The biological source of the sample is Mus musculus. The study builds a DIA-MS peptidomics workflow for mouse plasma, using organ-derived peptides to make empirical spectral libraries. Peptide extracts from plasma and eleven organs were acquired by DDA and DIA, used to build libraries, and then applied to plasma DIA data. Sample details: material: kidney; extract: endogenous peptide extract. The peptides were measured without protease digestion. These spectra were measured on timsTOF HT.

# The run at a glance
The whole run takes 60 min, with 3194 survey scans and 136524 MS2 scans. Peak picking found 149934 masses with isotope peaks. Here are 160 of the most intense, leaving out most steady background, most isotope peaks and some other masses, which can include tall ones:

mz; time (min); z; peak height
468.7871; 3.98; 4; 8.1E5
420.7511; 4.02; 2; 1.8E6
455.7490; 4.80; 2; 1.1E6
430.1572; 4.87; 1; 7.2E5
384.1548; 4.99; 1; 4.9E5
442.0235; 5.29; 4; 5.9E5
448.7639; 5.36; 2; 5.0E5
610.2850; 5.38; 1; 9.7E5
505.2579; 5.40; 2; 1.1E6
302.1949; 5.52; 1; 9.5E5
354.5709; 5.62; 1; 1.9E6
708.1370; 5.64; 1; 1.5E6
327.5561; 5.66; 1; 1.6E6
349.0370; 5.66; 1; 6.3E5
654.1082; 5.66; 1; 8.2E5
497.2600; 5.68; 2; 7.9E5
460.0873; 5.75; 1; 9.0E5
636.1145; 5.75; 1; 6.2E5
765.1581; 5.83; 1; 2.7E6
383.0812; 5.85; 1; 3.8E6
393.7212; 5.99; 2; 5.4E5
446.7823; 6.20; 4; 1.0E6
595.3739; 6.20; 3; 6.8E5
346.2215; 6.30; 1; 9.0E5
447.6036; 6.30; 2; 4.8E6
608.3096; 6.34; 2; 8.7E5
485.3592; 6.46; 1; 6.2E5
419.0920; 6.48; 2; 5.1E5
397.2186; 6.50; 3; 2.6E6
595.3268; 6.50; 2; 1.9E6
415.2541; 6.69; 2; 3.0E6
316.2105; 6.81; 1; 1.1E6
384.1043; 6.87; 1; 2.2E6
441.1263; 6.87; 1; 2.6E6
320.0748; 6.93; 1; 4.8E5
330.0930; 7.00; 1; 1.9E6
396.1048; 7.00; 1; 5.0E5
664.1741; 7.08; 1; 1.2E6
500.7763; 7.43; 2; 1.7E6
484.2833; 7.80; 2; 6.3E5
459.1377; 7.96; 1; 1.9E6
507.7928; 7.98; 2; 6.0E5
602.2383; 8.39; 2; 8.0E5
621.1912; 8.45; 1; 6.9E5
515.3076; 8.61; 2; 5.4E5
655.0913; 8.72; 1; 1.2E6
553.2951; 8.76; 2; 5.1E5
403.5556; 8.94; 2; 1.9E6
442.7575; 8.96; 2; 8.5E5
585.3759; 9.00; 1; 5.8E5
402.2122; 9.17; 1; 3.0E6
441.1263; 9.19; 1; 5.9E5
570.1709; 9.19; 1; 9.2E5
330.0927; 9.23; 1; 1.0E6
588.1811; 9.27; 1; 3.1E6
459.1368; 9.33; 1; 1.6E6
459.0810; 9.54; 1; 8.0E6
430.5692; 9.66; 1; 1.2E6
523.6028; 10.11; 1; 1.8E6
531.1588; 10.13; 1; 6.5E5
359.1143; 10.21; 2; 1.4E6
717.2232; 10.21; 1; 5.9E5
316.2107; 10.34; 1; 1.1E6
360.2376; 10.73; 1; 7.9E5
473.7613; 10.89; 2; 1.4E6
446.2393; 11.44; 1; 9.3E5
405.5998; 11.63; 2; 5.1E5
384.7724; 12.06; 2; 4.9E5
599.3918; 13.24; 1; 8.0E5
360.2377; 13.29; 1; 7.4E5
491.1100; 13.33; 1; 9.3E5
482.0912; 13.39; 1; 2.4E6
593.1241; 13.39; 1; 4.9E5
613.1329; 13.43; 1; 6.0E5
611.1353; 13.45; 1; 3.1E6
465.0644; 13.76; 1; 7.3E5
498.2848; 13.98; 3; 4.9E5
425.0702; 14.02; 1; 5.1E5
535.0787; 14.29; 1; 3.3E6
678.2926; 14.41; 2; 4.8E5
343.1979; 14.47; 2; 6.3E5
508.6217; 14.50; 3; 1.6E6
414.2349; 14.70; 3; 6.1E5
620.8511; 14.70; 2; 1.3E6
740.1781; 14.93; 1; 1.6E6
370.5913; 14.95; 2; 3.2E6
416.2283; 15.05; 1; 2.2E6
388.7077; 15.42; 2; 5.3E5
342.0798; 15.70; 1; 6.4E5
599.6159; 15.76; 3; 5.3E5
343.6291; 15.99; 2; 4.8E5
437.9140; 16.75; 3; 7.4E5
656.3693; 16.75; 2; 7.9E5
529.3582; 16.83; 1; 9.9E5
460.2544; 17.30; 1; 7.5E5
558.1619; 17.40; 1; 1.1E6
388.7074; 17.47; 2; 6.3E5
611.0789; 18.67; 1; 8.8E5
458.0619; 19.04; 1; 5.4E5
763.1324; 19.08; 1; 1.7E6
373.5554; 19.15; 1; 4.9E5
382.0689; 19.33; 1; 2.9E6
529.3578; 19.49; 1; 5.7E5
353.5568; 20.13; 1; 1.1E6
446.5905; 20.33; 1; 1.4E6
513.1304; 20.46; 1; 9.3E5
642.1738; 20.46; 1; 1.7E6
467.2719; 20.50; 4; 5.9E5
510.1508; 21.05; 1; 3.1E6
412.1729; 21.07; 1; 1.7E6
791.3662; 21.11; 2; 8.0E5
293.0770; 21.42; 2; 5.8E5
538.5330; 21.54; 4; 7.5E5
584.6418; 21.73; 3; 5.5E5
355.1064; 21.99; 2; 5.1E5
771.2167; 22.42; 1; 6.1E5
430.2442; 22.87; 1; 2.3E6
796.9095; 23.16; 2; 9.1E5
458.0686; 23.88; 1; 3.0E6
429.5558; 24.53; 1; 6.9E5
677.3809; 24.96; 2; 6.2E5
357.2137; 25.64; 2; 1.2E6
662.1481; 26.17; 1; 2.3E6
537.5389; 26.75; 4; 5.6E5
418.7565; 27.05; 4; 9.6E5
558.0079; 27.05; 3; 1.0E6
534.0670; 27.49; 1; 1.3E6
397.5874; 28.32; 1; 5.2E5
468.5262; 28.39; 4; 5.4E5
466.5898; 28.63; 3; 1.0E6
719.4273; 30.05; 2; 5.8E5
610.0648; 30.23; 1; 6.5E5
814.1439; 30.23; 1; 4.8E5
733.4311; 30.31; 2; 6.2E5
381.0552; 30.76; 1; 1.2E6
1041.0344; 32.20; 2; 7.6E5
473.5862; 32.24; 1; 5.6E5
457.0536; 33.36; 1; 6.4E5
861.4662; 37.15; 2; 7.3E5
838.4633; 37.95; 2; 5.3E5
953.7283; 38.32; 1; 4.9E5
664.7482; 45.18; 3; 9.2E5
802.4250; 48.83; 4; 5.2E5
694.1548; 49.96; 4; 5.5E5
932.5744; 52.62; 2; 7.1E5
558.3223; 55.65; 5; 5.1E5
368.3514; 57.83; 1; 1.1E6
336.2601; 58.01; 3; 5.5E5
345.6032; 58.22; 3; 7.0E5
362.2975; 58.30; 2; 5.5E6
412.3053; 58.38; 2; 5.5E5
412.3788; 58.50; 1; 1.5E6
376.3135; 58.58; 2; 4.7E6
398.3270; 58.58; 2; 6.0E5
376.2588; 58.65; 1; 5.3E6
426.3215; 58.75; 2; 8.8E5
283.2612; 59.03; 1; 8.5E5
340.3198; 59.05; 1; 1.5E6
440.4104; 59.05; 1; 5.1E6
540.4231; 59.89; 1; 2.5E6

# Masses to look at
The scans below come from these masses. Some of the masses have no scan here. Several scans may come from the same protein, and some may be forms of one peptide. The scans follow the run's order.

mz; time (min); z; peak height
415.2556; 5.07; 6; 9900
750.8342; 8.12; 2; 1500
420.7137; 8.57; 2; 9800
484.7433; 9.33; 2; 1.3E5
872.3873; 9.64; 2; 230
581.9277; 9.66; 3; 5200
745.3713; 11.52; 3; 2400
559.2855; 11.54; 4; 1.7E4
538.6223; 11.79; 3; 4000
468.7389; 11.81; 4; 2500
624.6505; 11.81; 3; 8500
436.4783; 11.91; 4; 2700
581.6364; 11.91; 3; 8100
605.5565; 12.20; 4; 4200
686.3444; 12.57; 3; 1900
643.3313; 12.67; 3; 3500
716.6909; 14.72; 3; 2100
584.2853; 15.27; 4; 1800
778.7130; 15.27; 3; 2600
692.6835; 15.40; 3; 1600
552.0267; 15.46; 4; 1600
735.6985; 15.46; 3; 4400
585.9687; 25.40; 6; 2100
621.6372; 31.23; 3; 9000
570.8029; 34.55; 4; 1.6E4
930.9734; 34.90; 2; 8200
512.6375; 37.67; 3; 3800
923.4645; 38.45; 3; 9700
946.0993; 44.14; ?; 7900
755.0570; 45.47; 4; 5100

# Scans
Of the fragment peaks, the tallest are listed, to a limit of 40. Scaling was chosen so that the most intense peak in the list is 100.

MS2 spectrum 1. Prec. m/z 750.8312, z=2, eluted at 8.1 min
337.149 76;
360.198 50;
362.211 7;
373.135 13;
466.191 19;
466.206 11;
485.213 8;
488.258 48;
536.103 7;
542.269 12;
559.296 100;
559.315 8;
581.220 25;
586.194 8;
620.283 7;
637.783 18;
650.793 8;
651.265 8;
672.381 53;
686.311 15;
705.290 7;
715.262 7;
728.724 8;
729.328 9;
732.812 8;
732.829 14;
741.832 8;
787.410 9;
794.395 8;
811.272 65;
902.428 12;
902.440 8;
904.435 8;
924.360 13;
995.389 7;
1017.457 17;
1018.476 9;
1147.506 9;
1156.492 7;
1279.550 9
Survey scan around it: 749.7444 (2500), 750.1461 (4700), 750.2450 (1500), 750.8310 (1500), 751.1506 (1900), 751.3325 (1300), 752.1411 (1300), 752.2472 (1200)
Assignments: 559.296 -> y5, 337.149 -> b3-H2O, 811.272 -> b7-H2O, 672.381 -> y6, 360.198 -> y3, 488.258 -> y4, 581.220 -> b5-H2O, 466.191 -> b4-H2O, 637.783 -> y11^2+, 1017.457 -> y9, 686.311 -> y12^2+, 373.135 -> internal-QED, 924.360 -> b8-H2O, 542.269 -> y5-NH3, 902.428 -> y8, 787.410 -> y7, 1279.550 -> b11-H2O, 741.832 -> precursor-H2O^2+, 995.389 -> b9-H2O
First choice: EPQEDDDLAQRGQ, probability 0.99

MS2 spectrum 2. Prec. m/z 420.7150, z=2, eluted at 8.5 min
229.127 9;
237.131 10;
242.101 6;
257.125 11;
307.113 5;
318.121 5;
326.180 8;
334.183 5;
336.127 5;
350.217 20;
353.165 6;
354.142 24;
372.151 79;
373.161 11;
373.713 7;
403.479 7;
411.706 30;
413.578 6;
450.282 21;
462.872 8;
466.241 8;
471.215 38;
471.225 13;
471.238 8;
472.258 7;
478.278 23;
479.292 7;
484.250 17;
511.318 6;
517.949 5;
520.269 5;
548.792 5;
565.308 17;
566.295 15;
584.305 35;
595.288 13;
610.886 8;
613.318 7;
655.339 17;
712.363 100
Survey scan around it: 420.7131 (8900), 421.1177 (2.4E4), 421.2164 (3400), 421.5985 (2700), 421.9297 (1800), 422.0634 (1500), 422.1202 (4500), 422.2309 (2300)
Assignments: 712.363 -> y7, 372.151 -> y3, 471.215 -> y4, 584.305 -> y5, 411.706 -> precursor-H2O^2+, 354.142 -> y3-H2O, 350.217 -> internal-LVH, 655.339 -> y6, 566.295 -> y5-H2O, 257.125 -> b4, 229.127 -> a4
First choice: GAGALVHSE, probability 0.98

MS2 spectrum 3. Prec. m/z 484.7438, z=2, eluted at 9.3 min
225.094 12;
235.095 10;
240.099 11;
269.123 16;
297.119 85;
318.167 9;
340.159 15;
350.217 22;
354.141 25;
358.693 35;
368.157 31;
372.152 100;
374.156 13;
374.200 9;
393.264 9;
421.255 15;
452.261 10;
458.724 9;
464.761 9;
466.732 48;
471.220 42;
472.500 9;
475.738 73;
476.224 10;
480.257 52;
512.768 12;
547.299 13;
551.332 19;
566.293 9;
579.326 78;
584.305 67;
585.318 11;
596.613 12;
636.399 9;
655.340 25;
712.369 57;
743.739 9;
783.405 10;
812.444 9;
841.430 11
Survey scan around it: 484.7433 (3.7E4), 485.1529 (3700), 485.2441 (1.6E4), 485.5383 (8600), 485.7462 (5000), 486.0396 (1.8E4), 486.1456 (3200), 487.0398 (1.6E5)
Against scan 2, the neutral mass is about 128.06 Da heavier. Shared peaks include that scan's y3, y4, y5, y6 and y7.
Assignments: 372.152 -> y3, 297.119 -> b4-NH3, 579.326 -> b7-H2O, 475.738 -> precursor-H2O^2+, 584.305 -> y5, 712.369 -> y7, 480.257 -> b6-H2O, 471.220 -> y4, 358.693 -> b8-H2O^2+, 368.157 -> b5-NH3, 655.340 -> y6, 354.141 -> y3-H2O, 350.217 -> internal-LVH, 421.255 -> internal-ALVH, 240.099 -> b3-NH3, 235.095 -> y2, 783.405 -> y8, 476.224 -> precursor-NH3^2+, 566.293 -> y5-H2O
First choice: QGAGALVHSE, probability 0.99

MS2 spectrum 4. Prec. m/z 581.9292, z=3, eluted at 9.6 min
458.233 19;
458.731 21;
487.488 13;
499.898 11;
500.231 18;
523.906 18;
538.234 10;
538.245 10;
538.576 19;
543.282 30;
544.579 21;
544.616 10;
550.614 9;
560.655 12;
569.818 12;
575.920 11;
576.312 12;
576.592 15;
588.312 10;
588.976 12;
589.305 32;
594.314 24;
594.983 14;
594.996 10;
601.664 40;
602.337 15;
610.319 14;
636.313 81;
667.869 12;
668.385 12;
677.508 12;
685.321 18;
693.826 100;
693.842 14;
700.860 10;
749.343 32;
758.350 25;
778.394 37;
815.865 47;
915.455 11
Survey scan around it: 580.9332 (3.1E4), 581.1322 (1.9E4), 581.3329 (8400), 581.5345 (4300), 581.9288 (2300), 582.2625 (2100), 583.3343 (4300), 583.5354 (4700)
Assignments: 693.826 -> y13^2+, 636.313 -> y12^2+, 815.865 -> y15^2+, 778.394 -> y7, 749.343 -> y14-H2O^2+, 543.282 -> y10^2+, 758.350 -> y14^2+, 594.314 -> y5, 458.731 -> y8^2+ isotope, 458.233 -> y8^2+, 685.321 -> y13-NH3^2+, 915.455 -> y8, 575.920 -> precursor-H2O^3+
First choice: (ac)-ADEDGEGIHPSAPHRN, probability 0.99

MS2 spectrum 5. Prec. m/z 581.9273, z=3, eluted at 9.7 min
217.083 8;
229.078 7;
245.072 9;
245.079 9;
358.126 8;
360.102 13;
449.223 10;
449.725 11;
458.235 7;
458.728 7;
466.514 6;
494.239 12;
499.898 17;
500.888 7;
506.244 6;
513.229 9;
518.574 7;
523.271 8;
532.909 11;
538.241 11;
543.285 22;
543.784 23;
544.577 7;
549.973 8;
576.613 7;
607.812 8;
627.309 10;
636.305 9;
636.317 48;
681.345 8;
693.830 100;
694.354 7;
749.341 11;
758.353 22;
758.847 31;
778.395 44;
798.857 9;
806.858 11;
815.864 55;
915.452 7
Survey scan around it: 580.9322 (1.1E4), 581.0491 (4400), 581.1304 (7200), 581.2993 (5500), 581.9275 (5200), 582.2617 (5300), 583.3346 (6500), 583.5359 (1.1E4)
Same precursor as scan 4 and at about the same time. Shared peaks include scan 4's y7, y8, y8^2+, y10^2+, y12^2+, y13^2+, y14^2+ and y15^2+.
Assignments: 693.830 -> y13^2+, 815.864 -> y15^2+, 636.317 -> y12^2+, 778.395 -> y7, 543.784 -> y10^2+ isotope, 543.285 -> y10^2+, 758.353 -> y14^2+, 360.102 -> internal-DED, 449.725 -> y8-NH3^2+, 806.858 -> y15-H2O^2+, 749.341 -> y14-H2O^2+, 449.223 -> y8-H2O^2+, 627.309 -> y12-H2O^2+, 245.079 -> internal-DE, 217.083 -> internal-DE-CO, 523.271 -> y4, 358.126 -> b3, 607.812 -> y11^2+, 681.345 -> y6, 229.078 -> b2, 915.452 -> y8, 458.235 -> y8^2+, 506.244 -> y4-NH3
First choice: (ac)-ADEDGEGIHPSAPHRN, probability 0.99

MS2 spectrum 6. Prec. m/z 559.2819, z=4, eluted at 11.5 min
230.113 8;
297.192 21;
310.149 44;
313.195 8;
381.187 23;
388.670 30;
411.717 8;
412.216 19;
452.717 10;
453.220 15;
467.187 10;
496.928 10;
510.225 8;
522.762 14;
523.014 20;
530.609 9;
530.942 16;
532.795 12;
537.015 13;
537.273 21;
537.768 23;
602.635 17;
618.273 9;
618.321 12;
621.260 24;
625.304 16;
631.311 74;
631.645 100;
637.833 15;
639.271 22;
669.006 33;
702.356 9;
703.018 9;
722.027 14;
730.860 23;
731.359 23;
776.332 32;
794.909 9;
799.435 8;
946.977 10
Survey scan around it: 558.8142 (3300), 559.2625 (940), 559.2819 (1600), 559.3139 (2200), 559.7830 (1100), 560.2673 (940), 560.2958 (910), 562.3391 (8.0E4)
Assignments: 631.645 -> y18^3+ isotope, 631.311 -> y18^3+, 310.149 -> y3, 669.006 -> y19^3+, 776.332 -> y7, 388.670 -> y7^2+, 621.260 -> y6-H2O, 537.768 -> y10^2+, 731.359 -> y14^2+ isotope, 381.187 -> y4, 730.860 -> y14^2+, 639.271 -> y6, 412.216 -> b5-H2O, 637.833 -> y12^2+, 452.717 -> y8^2+, 467.187 -> internal-HEEA, 794.909 -> y15^2+, 702.356 -> y13^2+, 230.113 -> b3, 510.225 -> y5
First choice: AGTLSTDKGESLGIKHEEAPGH, probability 0.99

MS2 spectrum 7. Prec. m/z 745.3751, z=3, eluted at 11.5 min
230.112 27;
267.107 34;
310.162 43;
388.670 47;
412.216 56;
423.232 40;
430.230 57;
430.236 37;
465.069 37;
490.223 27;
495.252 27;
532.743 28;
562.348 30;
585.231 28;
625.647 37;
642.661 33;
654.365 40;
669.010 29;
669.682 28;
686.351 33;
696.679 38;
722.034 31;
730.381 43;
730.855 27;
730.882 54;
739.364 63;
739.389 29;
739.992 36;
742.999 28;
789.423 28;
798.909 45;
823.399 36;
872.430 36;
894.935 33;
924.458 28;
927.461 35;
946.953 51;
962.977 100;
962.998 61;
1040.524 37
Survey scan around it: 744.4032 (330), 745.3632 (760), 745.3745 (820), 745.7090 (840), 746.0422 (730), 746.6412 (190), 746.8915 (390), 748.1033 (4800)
The same neutral mass as scan 6, in a different charge state and at about the same time. The peaks in common include that scan's b3, y7^2+ and y14^2+.
Assignments: 962.977 -> b19^2+, 739.364 -> precursor-H2O^3+, 430.230 -> b5, 412.216 -> b5-H2O, 388.670 -> y7^2+, 927.461 -> b18^2+, 789.423 -> b16-H2O^2+, 230.112 -> b3, 730.855 -> y14^2+
First choice: AGTLSTDKGESLGIKHEEAPGH, probability 0.90

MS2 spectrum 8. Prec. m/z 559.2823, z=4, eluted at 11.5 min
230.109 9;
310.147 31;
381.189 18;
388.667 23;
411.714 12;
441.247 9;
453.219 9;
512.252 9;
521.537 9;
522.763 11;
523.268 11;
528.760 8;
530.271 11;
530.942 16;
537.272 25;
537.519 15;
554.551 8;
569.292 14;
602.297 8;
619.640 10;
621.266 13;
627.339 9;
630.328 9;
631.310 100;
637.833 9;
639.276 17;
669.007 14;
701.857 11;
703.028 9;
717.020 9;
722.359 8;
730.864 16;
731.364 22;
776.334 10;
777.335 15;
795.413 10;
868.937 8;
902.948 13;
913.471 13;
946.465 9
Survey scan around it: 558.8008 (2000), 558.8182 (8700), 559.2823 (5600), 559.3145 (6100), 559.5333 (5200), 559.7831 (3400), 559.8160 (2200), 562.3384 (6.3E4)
Same precursor as scan 6 and at about the same time. Recurring here: scan 6's y4, y6, y7, y7^2+, y12^2+, y14^2+, y18^3+ and y19^3+.
Assignments: 631.310 -> y18^3+, 310.147 -> y3, 388.667 -> y7^2+, 731.364 -> y14^2+ isotope, 381.189 -> y4, 639.276 -> y6, 730.864 -> y14^2+, 669.007 -> y19^3+, 902.948 -> y17^2+, 621.266 -> y6-H2O, 530.271 -> y15^3+, 776.334 -> y7, 230.109 -> b3, 637.833 -> y12^2+, 946.465 -> y18^2+, 602.297 -> y17^3+, 528.760 -> y10-H2O^2+, 722.359 -> y14-NH3^2+
First choice: AGTLSTDKGESLGIKHEEAPGH, probability 0.90

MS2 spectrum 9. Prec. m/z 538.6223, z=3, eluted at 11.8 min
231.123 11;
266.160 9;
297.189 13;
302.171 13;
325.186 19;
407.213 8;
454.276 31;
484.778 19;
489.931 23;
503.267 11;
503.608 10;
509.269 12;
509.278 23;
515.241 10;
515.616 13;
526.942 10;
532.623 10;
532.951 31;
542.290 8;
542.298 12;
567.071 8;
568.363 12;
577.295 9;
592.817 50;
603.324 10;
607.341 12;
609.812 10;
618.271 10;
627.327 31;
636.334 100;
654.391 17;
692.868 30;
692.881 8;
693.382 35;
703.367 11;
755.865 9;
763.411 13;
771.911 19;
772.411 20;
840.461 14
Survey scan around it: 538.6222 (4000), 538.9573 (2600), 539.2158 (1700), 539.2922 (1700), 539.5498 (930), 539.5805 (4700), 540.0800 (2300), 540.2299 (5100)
Assignments: 636.334 -> y12^2+, 592.817 -> y11^2+, 627.327 -> y12-H2O^2+, 454.276 -> y4, 532.951 -> precursor-NH3^3+, 772.411 -> y15^2+ isotope, 484.778 -> y9^2+, 771.911 -> y15^2+, 325.186 -> b4-H2O, 654.391 -> y6, 840.461 -> y8, 302.171 -> internal-TLS, 532.623 -> precursor-H2O^3+, 515.241 -> b11-H2O^2+, 266.160 -> y2-H2O, 692.881 -> y13^2+, 542.290 -> y10^2+, 407.213 -> b9-H2O^2+
First choice: AGTLSTDKGESLGIKH, probability 0.99

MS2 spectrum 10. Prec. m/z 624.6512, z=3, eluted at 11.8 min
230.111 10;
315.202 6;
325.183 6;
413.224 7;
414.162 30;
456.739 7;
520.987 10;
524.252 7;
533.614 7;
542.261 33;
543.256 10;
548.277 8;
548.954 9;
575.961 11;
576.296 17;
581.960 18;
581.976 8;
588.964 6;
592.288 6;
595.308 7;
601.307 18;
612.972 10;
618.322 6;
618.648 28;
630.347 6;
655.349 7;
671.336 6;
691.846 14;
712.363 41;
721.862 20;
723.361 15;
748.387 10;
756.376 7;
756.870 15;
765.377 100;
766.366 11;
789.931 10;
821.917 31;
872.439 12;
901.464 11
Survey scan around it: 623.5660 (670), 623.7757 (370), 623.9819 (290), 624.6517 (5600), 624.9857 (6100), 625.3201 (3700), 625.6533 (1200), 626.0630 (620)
Relative to scan 9, the neutral mass is about 258.09 Da heavier. Shifted by that mass, divided by the ion's charge: scan 9's y4 to 712.363 (y6 here), y10^2+ to 671.336 (y12^2+ here), y11^2+ to 721.862 (y13^2+ here), y12^2+ to 765.377 (y14^2+ here), y13^2+ to 821.917 (y15^2+ here).
Assignments: 765.377 -> y14^2+, 712.363 -> y6, 542.261 -> y4, 821.917 -> y15^2+, 414.162 -> y3, 618.648 -> precursor-H2O^3+, 721.862 -> y13^2+, 581.960 -> y16^3+, 756.870 -> y14-NH3^2+, 872.439 -> y16^2+, 230.111 -> b3, 548.277 -> y15^3+, 413.224 -> y7^2+, 456.739 -> y8^2+, 524.252 -> b11^2+, 756.376 -> b8-H2O, 655.349 -> y5, 325.183 -> b4-H2O, 671.336 -> y12^2+
First choice: AGTLSTDKGESLGIKHEE, probability 0.99

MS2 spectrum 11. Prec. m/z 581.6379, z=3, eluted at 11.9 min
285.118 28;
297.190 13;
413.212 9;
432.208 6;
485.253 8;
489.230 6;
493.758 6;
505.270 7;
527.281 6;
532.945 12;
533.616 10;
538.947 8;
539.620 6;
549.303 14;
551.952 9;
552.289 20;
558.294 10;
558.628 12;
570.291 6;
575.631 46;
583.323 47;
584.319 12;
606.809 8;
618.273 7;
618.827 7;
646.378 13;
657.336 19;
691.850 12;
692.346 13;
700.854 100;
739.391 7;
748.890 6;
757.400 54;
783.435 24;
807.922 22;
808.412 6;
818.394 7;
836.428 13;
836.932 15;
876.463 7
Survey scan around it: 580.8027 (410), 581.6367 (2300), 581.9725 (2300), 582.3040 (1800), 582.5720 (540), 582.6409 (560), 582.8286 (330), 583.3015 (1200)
Against scan 10, this peptide measures about 129.04 Da lighter. Shifted by that mass, divided by the ion's charge: that scan's y3 to 285.118 (y2 here), y4 to 413.212 (y3 here), y6 to 583.323 (y5 here), y12^2+ to 606.809 (y11^2+ here), y13^2+ to 657.336 (y12^2+ here).
Assignments: 700.854 -> y13^2+, 757.400 -> y14^2+, 583.323 -> y5, 575.631 -> precursor-H2O^3+, 285.118 -> y2, 783.435 -> y7, 807.922 -> y15^2+, 657.336 -> y12^2+, 836.932 -> y16^2+ isotope, 549.303 -> y10^2+, 836.428 -> y16^2+, 692.346 -> y13-NH3^2+, 691.850 -> y13-H2O^2+, 413.212 -> y3, 538.947 -> y15^3+, 606.809 -> y11^2+, 485.253 -> y9^2+, 505.270 -> y14^3+, 748.890 -> y14-NH3^2+, 432.208 -> internal-STDK
First choice: AGTLSTDKGESLGIKHE, probability 0.99

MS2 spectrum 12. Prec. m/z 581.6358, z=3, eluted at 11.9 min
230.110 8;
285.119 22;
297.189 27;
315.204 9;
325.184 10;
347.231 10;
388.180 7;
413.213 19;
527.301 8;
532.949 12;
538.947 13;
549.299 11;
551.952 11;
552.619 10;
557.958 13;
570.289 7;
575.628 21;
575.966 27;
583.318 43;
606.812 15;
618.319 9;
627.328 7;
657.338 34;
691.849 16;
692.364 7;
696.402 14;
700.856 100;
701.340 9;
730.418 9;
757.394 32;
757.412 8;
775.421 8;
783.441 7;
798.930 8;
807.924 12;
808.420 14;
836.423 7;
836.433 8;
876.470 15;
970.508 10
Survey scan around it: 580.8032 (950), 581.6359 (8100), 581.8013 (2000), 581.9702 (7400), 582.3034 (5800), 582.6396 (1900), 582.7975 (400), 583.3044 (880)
The same precursor as scan 11 and at about the same time. The peaks in common include scan 11's y10^2+, y11^2+, y12^2+, y13^2+, y14^2+, y15^2+, y15^3+ and y16^2+.
Assignments: 700.856 -> y13^2+, 583.318 -> y5, 657.338 -> y12^2+, 757.394 -> y14^2+, 575.966 -> precursor-H2O^3+ isotope, 285.119 -> y2, 575.628 -> precursor-H2O^3+, 413.213 -> y3, 691.849 -> y13-H2O^2+, 606.812 -> y11^2+, 808.420 -> y15^2+ isotope, 696.402 -> y6, 557.958 -> y16^3+, 538.947 -> y15^3+, 807.924 -> y15^2+, 549.299 -> y10^2+, 325.184 -> b4-H2O, 836.433 -> y16^2+, 230.110 -> b3, 783.441 -> y7
First choice: AGTLSTDKGESLGIKHE, probability 0.99

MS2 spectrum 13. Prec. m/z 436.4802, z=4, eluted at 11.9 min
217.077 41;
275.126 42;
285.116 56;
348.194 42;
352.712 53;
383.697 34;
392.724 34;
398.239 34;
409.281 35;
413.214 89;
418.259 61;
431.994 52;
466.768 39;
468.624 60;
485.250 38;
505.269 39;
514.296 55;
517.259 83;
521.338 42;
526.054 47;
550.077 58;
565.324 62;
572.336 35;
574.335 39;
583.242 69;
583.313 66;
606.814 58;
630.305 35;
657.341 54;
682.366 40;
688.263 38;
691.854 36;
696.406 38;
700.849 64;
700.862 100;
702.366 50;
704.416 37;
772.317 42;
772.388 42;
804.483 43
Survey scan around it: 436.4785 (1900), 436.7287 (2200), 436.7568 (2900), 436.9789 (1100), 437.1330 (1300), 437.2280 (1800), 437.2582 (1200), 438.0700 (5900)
The same neutral mass as scan 11, in a different charge state and at about the same time. The peaks in common include scan 11's y2, y3, y5, y9^2+, y11^2+, y12^2+, y13^2+ and y14^3+.
Assignments: 413.214 -> y3, 583.313 -> y5, 700.849 -> y13^2+, 606.814 -> y11^2+, 285.116 -> y2, 657.341 -> y12^2+, 505.269 -> y14^3+, 485.250 -> y9^2+, 696.406 -> y6, 691.854 -> y13-H2O^2+
First choice: AGTLSTDKGESLGIKHE, probability 0.99

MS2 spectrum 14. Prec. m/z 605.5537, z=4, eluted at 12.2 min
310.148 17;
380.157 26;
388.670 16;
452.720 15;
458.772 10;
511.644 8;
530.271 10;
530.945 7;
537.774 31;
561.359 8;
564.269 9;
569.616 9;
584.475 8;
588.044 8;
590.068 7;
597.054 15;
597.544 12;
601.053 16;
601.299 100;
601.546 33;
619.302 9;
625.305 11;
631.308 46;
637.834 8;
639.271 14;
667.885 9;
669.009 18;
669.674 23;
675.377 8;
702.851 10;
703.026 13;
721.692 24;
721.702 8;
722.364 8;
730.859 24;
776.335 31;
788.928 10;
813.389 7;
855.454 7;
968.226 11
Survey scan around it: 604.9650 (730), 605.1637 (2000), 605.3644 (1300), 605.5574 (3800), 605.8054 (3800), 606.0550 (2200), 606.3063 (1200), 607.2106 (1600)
Compared with scan 8, the neutral mass is about 185.09 Da heavier. The peaks in common include scan 8's y6, y7, y7^2+, y12^2+, y14^2+, y15^3+, y18^3+ and y19^3+.
Assignments: 601.299 -> precursor-NH3^4+, 631.308 -> y18^3+, 601.546 -> precursor-NH3^4+ isotope, 776.335 -> y7, 537.774 -> y10^2+, 730.859 -> y14^2+, 721.692 -> y21^3+, 669.009 -> y19^3+, 310.148 -> y3, 601.053 -> precursor-H2O^4+, 388.670 -> y7^2+, 452.720 -> y8^2+, 639.271 -> y6, 530.271 -> y15^3+, 564.269 -> b12-H2O^2+, 637.834 -> y12^2+, 813.389 -> b9-H2O
First choice: QGAGTLSTDKGESLGIKHEEAPGH, probability 0.90

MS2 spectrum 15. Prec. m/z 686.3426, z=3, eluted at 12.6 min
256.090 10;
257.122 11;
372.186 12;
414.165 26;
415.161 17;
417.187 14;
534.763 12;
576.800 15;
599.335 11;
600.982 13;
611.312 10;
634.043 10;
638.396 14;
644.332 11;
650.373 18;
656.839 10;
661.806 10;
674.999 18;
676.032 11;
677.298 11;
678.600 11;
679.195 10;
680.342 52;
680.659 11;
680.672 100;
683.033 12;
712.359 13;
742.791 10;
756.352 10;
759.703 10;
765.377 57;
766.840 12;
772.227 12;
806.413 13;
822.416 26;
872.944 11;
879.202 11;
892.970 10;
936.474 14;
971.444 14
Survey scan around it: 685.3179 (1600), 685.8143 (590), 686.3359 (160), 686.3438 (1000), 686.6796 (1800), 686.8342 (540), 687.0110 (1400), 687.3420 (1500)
Against scan 10, the neutral mass is about 185.07 Da heavier. The peaks in common include scan 10's y3, y6 and y14^2+.
Assignments: 680.672 -> precursor-NH3^3+, 765.377 -> y14^2+, 680.342 -> precursor-H2O^3+, 414.165 -> y3, 936.474 -> y18^2+, 712.359 -> y6, 257.122 -> b3
First choice: QGAGTLSTDKGESLGIKHEE, probability 0.90

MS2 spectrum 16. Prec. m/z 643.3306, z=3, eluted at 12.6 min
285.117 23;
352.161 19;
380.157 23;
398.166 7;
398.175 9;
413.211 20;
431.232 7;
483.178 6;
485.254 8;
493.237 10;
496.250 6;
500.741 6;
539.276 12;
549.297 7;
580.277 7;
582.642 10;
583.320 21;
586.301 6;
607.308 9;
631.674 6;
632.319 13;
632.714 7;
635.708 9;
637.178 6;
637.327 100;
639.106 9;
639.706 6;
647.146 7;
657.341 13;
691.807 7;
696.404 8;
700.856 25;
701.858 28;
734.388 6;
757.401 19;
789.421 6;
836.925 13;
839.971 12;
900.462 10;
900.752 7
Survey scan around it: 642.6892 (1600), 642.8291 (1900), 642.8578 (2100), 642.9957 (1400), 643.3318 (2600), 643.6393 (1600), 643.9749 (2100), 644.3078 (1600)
Relative to scan 11, this peptide measures about 185.08 Da heavier. Recurring here: that scan's y2, y3, y5, y9^2+, y10^2+, y12^2+, y13^2+ and y14^2+. Moved by the same mass, divided by the ion's charge: scan 11's y15^2+ to 900.462 (y18^2+ here).
Assignments: 637.327 -> precursor-H2O^3+, 700.856 -> y13^2+, 285.117 -> y2, 583.320 -> y5, 413.211 -> y3, 757.401 -> y14^2+, 657.341 -> y12^2+, 900.462 -> y18^2+, 485.254 -> y9^2+, 696.404 -> y6, 398.166 -> b5-NH3, 549.297 -> y10^2+
First choice: QGAGTLSTDKGESLGIKHE, probability 0.99

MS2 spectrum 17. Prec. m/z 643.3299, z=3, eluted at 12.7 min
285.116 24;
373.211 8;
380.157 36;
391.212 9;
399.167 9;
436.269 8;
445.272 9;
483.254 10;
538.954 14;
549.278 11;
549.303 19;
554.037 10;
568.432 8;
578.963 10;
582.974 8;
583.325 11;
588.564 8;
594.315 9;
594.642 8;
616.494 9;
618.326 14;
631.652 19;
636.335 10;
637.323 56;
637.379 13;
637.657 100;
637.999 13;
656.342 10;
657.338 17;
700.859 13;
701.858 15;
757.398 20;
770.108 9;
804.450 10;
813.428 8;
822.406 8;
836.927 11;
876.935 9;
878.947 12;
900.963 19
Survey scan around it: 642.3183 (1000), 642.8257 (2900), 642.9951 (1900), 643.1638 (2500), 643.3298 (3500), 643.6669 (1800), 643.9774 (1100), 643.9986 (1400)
The same precursor as scan 16 and at about the same time. The peaks in common include that scan's y2, y5, y10^2+, y12^2+, y13^2+ and y14^2+.
Assignments: 637.657 -> precursor-NH3^3+, 637.323 -> precursor-H2O^3+, 285.116 -> y2, 757.398 -> y14^2+, 549.303 -> y10^2+, 657.338 -> y12^2+, 701.858 -> b15^2+, 700.859 -> y13^2+, 583.325 -> y5, 436.269 -> internal-GIKH, 813.428 -> b17-H2O^2+
First choice: QGAGTLSTDKGESLGIKHE, probability 0.90

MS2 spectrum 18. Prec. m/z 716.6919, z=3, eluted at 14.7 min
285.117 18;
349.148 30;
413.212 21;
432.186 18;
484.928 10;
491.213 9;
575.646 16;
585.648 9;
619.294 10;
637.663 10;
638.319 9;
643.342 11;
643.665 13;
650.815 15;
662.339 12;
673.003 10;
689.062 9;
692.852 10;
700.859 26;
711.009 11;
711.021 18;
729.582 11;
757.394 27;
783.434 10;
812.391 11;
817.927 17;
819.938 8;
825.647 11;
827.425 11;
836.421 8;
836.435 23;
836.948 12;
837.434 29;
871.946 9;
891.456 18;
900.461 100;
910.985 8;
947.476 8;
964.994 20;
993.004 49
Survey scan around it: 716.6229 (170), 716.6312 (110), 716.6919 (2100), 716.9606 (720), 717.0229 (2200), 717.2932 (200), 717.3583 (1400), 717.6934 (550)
Relative to scan 16, the neutral mass is about 220.08 Da heavier. Shared peaks include that scan's y2, y3, y13^2+, y14^2+ and y18^2+.
Assignments: 900.461 -> y18^2+, 993.004 -> y20^2+, 349.148 -> b3, 757.394 -> y14^2+, 700.859 -> y13^2+, 836.435 -> y16^2+, 413.212 -> y3, 285.117 -> y2, 891.456 -> y18-H2O^2+, 662.339 -> y20^3+, 711.009 -> precursor-NH3^3+, 827.425 -> y16-H2O^2+, 783.434 -> y7, 871.946 -> y17^2+
First choice: YGQGAGTLSTDKGESLGIKHE, probability 0.90

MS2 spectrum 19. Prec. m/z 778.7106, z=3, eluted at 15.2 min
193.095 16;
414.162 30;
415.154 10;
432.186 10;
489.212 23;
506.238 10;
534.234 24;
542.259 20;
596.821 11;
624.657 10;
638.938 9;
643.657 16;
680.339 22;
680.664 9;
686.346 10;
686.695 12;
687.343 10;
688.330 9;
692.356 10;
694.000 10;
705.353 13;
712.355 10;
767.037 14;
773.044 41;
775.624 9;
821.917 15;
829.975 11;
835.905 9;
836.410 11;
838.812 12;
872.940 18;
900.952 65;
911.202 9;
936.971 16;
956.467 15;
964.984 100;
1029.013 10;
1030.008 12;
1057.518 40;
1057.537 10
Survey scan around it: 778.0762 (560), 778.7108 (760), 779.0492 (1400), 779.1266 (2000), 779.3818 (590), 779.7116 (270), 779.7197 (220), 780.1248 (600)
Against scan 15, the neutral mass is about 277.10 Da heavier. Shared peaks include that scan's y3 and y6. Shifted by that mass: scan 15's b3 to 534.234 (b6 here).
Assignments: 964.984 -> y19^2+, 900.952 -> y17^2+, 773.044 -> precursor-NH3^3+, 1057.518 -> y21^2+, 414.162 -> y3, 534.234 -> b6, 542.259 -> y4, 193.095 -> a2, 821.917 -> y15^2+, 956.467 -> y19-NH3^2+, 705.353 -> y21^3+, 506.238 -> a6, 1029.013 -> y20^2+, 686.346 -> y20^3+, 712.355 -> y6
First choice: GYGQGAGTLSTDKGESLGIKHEE, probability 0.90

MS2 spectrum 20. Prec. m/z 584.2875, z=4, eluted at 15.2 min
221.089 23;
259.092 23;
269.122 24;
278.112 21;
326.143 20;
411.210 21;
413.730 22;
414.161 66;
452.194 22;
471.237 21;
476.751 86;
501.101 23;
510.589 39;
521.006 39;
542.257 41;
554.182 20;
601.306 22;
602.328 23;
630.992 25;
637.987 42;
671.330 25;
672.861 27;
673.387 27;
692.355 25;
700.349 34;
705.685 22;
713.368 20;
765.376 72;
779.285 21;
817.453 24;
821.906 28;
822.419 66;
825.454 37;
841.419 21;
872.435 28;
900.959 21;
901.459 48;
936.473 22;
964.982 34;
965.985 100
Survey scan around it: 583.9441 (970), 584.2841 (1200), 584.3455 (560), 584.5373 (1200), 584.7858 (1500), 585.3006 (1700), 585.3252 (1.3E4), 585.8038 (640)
The same neutral mass as scan 19, in a different charge state and at about the same time. Shared peaks include that scan's y3, y4, y15^2+, y17^2+ and y19^2+.
Assignments: 765.376 -> y14^2+, 414.161 -> y3, 542.257 -> y4, 510.589 -> y14^3+, 825.454 -> y7, 964.982 -> y19^2+, 821.906 -> y15^2+, 872.435 -> y16^2+, 671.330 -> y12^2+, 221.089 -> b2, 259.092 -> y2-H2O, 936.473 -> y18^2+, 278.112 -> b3, 900.959 -> y17^2+
First choice: GYGQGAGTLSTDKGESLGIKHEE, probability 0.99

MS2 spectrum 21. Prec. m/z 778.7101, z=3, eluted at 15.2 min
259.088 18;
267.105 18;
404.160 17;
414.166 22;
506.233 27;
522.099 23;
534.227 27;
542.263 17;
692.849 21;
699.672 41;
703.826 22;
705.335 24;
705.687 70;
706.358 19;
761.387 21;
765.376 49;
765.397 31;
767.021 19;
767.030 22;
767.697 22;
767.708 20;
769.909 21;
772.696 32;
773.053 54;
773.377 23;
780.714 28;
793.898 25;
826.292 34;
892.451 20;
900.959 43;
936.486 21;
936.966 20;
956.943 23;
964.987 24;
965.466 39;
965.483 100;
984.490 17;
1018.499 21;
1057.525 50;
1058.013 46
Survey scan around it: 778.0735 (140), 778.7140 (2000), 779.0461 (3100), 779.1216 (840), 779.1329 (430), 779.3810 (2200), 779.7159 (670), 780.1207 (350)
The same precursor as scan 19 and at about the same time. Shared peaks include scan 19's b6, y3, y4, y17^2+, y19^2+ and y21^2+.
Assignments: 773.053 -> precursor-NH3^3+, 1057.525 -> y21^2+, 765.376 -> y14^2+, 900.959 -> y17^2+, 772.696 -> precursor-H2O^3+, 534.227 -> b6, 964.987 -> y19^2+, 414.166 -> y3, 936.486 -> y18^2+, 892.451 -> y17-NH3^2+, 259.088 -> y2-H2O, 542.263 -> y4
First choice: GYGQGAGTLSTDKGESLGIKHEE, probability 0.90

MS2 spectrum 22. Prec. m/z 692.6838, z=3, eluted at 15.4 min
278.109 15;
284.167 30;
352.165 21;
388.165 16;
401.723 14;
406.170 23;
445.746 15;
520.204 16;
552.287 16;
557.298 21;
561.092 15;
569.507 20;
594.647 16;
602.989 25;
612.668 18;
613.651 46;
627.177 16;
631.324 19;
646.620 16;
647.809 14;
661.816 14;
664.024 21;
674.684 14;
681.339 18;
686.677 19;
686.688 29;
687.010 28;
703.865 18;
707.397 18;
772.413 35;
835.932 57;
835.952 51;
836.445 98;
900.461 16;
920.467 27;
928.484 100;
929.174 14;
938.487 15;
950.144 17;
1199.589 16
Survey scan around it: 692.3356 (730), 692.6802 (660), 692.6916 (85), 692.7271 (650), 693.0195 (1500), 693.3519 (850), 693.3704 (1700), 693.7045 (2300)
Compared with scan 20, the neutral mass is about 258.09 Da lighter. Recurring here: scan 20's b3. Moved by the same mass, divided by the ion's charge: scan 20's y4 to 284.167 (y2 here), y19^2+ to 835.932 (y17^2+ here).
Assignments: 928.484 -> y19^2+, 835.932 -> y17^2+, 284.167 -> y2, 687.010 -> precursor-NH3^3+, 406.170 -> b4, 686.677 -> precursor-H2O^3+, 388.165 -> b4-H2O, 278.109 -> b3
First choice: GYGQGAGTLSTDKGESLGIKH, probability 0.60 or none of these, probability 0.40

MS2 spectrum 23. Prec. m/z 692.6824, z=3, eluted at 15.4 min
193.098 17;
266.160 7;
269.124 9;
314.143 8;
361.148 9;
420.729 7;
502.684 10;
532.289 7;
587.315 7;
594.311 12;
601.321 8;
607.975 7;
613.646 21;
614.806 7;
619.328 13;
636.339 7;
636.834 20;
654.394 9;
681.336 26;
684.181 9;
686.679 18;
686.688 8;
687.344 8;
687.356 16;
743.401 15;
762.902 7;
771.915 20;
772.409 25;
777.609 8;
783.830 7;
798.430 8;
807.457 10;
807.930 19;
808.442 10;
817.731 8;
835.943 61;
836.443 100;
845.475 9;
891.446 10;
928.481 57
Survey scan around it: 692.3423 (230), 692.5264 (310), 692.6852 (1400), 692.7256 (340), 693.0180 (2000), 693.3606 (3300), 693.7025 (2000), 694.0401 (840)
Against scan 21, the neutral mass is about 258.08 Da lighter. Moved by the same mass, divided by the ion's charge: that scan's y14^2+ to 636.339 (y12^2+ here), y17^2+ to 771.915 (y15^2+ here), y19^2+ to 835.943 (y17^2+ here), y21^2+ to 928.481 (y19^2+ here).
Assignments: 836.443 -> y17^2+ isotope, 835.943 -> y17^2+, 928.481 -> y19^2+, 771.915 -> y15^2+, 686.679 -> precursor-H2O^3+, 193.098 -> a2, 743.401 -> y14^2+, 891.446 -> y18-NH3^2+, 654.394 -> y6, 798.430 -> y16-H2O^2+, 420.729 -> y8^2+, 266.160 -> y2-H2O, 762.902 -> y15-H2O^2+, 636.339 -> y12^2+
First choice: GYGQGAGTLSTDKGESLGIKH, probability 0.90

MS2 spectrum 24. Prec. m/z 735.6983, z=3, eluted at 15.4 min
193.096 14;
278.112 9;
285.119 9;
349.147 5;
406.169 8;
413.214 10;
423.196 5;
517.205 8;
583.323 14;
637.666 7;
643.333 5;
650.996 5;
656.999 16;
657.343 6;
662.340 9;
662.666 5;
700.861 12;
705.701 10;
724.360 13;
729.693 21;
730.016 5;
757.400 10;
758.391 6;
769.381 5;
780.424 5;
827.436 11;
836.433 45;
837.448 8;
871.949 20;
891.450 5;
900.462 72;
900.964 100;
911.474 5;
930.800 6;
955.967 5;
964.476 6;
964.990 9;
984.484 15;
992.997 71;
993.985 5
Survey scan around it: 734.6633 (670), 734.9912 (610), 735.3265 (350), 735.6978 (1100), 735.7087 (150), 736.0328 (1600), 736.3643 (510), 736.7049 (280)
Compared with scan 18, this peptide measures about 57.02 Da heavier. The peaks in common include that scan's y3, y13^2+, y14^2+, y16^2+, y17^2+, y18^2+, y20^2+ and y20^3+. Moved by the same mass: that scan's b3 to 406.169 (b4 here).
Assignments: 900.964 -> y18^2+ isotope, 900.462 -> y18^2+, 992.997 -> y20^2+, 836.433 -> y16^2+, 729.693 -> precursor-H2O^3+, 871.949 -> y17^2+, 984.484 -> y20-NH3^2+, 193.096 -> a2, 583.323 -> y5, 700.861 -> y13^2+, 827.436 -> y16-H2O^2+, 757.400 -> y14^2+, 413.214 -> y3, 278.112 -> b3, 662.340 -> y20^3+, 285.119 -> y2, 406.169 -> b4, 517.205 -> b6-NH3, 964.476 -> y19^2+, 657.343 -> y12^2+, 891.450 -> y18-H2O^2+, 955.967 -> y19-NH3^2+, 730.016 -> precursor-NH3^3+, 643.333 -> y19^3+
First choice: GYGQGAGTLSTDKGESLGIKHE, probability 0.99

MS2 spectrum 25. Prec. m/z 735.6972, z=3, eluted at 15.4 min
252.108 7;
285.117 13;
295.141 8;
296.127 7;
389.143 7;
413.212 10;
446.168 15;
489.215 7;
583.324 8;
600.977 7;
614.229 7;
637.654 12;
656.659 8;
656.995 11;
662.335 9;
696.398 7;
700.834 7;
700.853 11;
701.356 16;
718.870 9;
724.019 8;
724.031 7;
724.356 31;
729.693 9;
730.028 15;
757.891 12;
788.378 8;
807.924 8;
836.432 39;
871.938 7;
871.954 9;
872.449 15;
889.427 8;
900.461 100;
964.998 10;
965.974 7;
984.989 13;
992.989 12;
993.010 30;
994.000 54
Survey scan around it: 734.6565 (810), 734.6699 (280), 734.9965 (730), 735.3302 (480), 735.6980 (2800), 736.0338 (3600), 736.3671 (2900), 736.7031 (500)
The same precursor as scan 24 and at about the same time. Shared peaks include that scan's y3, y5, y13^2+, y16^2+, y17^2+, y18^2+, y20^2+ and y20^3+.
Assignments: 900.461 -> y18^2+, 836.432 -> y16^2+, 993.010 -> y20^2+, 701.356 -> y13^2+ isotope, 446.168 -> b5-NH3, 872.449 -> y17^2+ isotope, 730.028 -> precursor-NH3^3+, 285.117 -> y2, 700.853 -> y13^2+, 413.212 -> y3, 662.335 -> y20^3+, 729.693 -> precursor-H2O^3+, 871.954 -> y17^2+, 807.924 -> y15^2+, 583.324 -> y5, 389.143 -> b4-NH3, 696.398 -> y6
First choice: GYGQGAGTLSTDKGESLGIKHE, probability 0.90

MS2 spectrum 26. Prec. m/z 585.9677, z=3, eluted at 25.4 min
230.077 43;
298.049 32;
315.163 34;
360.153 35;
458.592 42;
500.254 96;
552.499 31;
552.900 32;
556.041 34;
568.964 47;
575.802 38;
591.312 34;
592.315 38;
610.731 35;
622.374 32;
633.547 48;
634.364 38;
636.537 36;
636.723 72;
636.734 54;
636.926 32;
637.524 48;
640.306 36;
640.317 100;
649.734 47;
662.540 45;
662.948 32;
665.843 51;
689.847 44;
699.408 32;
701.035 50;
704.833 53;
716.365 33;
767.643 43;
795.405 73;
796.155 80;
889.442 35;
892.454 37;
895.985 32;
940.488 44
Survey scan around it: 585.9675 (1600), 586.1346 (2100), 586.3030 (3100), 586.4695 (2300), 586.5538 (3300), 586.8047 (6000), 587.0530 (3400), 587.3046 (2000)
Assignments: none
First choice: no confident match

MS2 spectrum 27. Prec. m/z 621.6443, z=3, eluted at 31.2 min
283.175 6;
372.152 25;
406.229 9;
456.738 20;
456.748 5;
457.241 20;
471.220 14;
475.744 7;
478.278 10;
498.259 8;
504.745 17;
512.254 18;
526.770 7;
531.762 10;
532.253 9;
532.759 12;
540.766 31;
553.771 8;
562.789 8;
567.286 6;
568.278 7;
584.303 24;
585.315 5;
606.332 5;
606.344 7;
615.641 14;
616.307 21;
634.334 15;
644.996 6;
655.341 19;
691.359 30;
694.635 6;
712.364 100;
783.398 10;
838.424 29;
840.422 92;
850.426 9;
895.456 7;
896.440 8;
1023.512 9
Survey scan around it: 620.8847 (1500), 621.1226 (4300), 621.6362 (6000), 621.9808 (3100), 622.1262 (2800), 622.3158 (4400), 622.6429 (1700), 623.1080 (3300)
Compared with scan 3, this peptide measures about 894.44 Da heavier. The peaks in common include scan 3's y3, y4, y5, y6, y7 and y8.
Assignments: 712.364 -> y7, 840.422 -> y9, 540.766 -> b11^2+, 691.359 -> b7, 838.424 -> b8, 372.152 -> y3, 584.303 -> y5, 655.341 -> y6, 512.254 -> b10^2+, 504.745 -> y11-NH3^2+, 634.334 -> b6, 471.220 -> y4, 615.641 -> precursor-H2O^3+, 531.762 -> b11-H2O^2+, 783.398 -> y8, 1023.512 -> b10, 532.253 -> b11-NH3^2+, 475.744 -> y10-H2O^2+, 895.456 -> b9, 606.344 -> a6, 283.175 -> internal-GPK, 567.286 -> b12-H2O^2+
First choice: FGPKGFGFGQGAGALVHSE, probability 0.99

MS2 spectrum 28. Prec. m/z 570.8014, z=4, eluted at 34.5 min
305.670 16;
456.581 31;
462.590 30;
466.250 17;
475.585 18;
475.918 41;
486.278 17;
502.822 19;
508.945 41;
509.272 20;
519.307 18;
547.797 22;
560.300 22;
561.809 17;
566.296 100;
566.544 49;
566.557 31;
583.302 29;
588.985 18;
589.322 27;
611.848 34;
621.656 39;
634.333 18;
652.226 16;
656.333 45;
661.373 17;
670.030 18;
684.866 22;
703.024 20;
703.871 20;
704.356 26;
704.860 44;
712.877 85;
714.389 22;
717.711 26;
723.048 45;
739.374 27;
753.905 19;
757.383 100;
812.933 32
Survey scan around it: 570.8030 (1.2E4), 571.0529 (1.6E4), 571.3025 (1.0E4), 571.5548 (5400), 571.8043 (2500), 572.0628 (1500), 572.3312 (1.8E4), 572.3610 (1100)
Assignments: 757.383 -> b7, 566.296 -> precursor-H2O^4+, 712.877 -> y12^2+, 566.544 -> precursor-NH3^4+, 656.333 -> b6, 723.048 -> y19^3+, 704.860 -> y12-NH3^2+ isotope, 812.933 -> y14^2+, 456.581 -> y11^3+, 739.374 -> b7-H2O, 704.356 -> y12-NH3^2+, 703.871 -> y12-H2O^2+, 509.272 -> y8-NH3^2+, 753.905 -> y13-NH3^2+, 475.585 -> y12^3+
First choice: (ac)-AGSRLETVGSVFSRTRDLMR, probability 0.90

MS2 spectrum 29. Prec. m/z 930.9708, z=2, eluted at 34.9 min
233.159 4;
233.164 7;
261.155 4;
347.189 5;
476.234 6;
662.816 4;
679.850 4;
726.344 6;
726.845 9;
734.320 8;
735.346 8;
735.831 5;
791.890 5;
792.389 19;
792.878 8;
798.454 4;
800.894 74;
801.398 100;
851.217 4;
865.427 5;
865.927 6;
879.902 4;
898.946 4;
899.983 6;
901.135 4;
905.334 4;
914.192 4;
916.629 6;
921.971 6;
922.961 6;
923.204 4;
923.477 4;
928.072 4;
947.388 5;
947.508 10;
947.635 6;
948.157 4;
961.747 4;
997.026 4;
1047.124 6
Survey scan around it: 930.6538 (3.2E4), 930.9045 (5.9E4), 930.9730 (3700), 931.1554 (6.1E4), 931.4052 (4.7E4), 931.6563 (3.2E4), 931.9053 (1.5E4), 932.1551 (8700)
Assignments: 801.398 -> b14^2+, 800.894 -> y14^2+, 792.389 -> b14-H2O^2+, 734.320 -> y6, 792.878 -> b14-NH3^2+, 233.164 -> a2, 865.927 -> b15^2+ isotope, 921.971 -> precursor-H2O^2+, 476.234 -> y4, 865.427 -> b15^2+, 791.890 -> y14-H2O^2+, 347.189 -> y3, 798.454 -> b7, 261.155 -> b2
First choice: FIPGLNRSLEEEESQL, probability 0.90

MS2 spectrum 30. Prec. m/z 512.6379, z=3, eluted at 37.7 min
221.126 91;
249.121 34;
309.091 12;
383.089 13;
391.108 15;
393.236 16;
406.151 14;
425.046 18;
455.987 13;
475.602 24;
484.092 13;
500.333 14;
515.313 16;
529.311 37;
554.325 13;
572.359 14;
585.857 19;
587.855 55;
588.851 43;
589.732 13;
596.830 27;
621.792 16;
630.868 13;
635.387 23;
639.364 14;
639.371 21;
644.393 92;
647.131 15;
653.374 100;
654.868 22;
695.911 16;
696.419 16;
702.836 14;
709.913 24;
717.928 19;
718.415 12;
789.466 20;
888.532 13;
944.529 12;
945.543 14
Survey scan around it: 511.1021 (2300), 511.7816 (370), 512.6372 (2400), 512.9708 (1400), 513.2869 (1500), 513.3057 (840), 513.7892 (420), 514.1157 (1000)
Assignments: 653.374 -> b12^2+, 644.393 -> y12^2+, 221.126 -> a2, 587.855 -> y11^2+, 249.121 -> b2, 596.830 -> b11^2+, 709.913 -> b13^2+, 635.387 -> y12-H2O^2+, 789.466 -> y7, 717.928 -> y13^2+, 888.532 -> y8
First choice: TFLSAKVTRMGLLV, probability 0.99

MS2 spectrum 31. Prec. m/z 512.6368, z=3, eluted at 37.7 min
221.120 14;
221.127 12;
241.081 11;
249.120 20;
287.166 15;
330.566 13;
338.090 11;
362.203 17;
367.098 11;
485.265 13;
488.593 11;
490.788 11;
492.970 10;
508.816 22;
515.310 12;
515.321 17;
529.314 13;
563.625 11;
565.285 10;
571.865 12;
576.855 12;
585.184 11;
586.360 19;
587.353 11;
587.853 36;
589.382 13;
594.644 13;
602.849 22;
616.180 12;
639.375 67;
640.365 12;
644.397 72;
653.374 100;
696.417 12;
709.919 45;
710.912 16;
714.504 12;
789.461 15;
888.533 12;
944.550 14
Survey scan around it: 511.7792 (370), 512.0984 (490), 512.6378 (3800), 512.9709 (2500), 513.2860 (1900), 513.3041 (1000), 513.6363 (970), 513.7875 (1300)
The same precursor as scan 30 and at about the same time. Recurring here: scan 30's b2, b12^2+, b13^2+, y7, y8, y11^2+ and y12^2+.
Assignments: 653.374 -> b12^2+, 644.397 -> y12^2+, 709.919 -> b13^2+, 587.853 -> y11^2+, 508.816 -> y9^2+, 249.120 -> b2, 362.203 -> b3, 789.461 -> y7, 888.533 -> y8, 221.127 -> a2
First choice: TFLSAKVTRMGLLV, probability 0.99

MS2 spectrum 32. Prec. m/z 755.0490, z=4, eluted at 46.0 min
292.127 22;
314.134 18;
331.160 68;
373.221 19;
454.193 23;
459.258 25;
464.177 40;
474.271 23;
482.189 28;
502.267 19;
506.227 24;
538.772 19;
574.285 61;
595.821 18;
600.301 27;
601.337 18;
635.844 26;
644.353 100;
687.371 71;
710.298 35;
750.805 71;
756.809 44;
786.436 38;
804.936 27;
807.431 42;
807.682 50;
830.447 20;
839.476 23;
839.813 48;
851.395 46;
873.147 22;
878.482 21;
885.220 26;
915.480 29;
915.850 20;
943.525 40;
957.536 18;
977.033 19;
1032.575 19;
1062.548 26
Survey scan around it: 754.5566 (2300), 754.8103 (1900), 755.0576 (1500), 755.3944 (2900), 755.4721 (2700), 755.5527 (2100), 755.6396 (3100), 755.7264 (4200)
Assignments: none
First choice: no peptide assigned

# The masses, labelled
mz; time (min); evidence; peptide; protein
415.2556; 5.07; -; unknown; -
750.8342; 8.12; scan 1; EPQEDDDLAQRGQ; Mrps23
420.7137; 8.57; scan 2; GAGALVHSE; Csrp1
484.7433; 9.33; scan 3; QGAGALVHSE; Csrp1
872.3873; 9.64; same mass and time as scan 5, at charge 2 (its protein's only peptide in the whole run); (ac)-ADEDGEGIHPSAPHRN; Snx27 (rests on one peptide)
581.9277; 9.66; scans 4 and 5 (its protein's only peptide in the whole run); (ac)-ADEDGEGIHPSAPHRN; Snx27 (rests on one peptide)
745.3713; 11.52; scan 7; AGTLSTDKGESLGIKHEEAPGH; Csrp1
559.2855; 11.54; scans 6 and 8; AGTLSTDKGESLGIKHEEAPGH; Csrp1
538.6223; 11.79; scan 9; AGTLSTDKGESLGIKH; Csrp1
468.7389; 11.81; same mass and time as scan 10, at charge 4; AGTLSTDKGESLGIKHEE; Csrp1
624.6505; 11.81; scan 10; AGTLSTDKGESLGIKHEE; Csrp1
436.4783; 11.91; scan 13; AGTLSTDKGESLGIKHE; Csrp1
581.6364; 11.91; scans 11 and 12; AGTLSTDKGESLGIKHE; Csrp1
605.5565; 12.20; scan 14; QGAGTLSTDKGESLGIKHEEAPGH; Csrp1
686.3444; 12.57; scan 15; QGAGTLSTDKGESLGIKHEE; Csrp1
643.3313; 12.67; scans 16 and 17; QGAGTLSTDKGESLGIKHE; Csrp1
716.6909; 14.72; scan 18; YGQGAGTLSTDKGESLGIKHE; Csrp1
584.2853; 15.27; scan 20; GYGQGAGTLSTDKGESLGIKHEE; Csrp1
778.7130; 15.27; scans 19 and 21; GYGQGAGTLSTDKGESLGIKHEE; Csrp1
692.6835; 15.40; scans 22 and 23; GYGQGAGTLSTDKGESLGIKH; Csrp1
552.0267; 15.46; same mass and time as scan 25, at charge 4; GYGQGAGTLSTDKGESLGIKHE; Csrp1
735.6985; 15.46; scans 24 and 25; GYGQGAGTLSTDKGESLGIKHE; Csrp1
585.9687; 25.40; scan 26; unknown; -
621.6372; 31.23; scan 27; FGPKGFGFGQGAGALVHSE; Csrp1
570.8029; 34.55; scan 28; (ac)-AGSRLETVGSVFSRTRDLMR; Mrps23
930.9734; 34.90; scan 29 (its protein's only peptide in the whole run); FIPGLNRSLEEEESQL; Tamalin (rests on one peptide)
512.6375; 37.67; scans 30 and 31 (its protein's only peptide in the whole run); TFLSAKVTRMGLLV; Sntb2 (rests on one peptide)
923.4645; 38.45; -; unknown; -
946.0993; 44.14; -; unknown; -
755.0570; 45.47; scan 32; unknown; -

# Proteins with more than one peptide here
- Scans 1 and 28: 2 peptides of Small ribosomal subunit protein mS23 (Mrps23, Q8VE22). These scans cover residues 2-21 and 153-165 of its 177 residues.
- Scans 2, 3, 6, 7, 8, 9, 10, 11, 12, 13, 14, 15, 16, 17, 18, 19, 20, 21, 23, 24, 25 and 27: 14 peptides of Cysteine and glycine-rich protein 1 (Csrp1, P97315). These scans cover residues 72-98 and 175-193 of its 193 residues. Scan 22 may belong here too.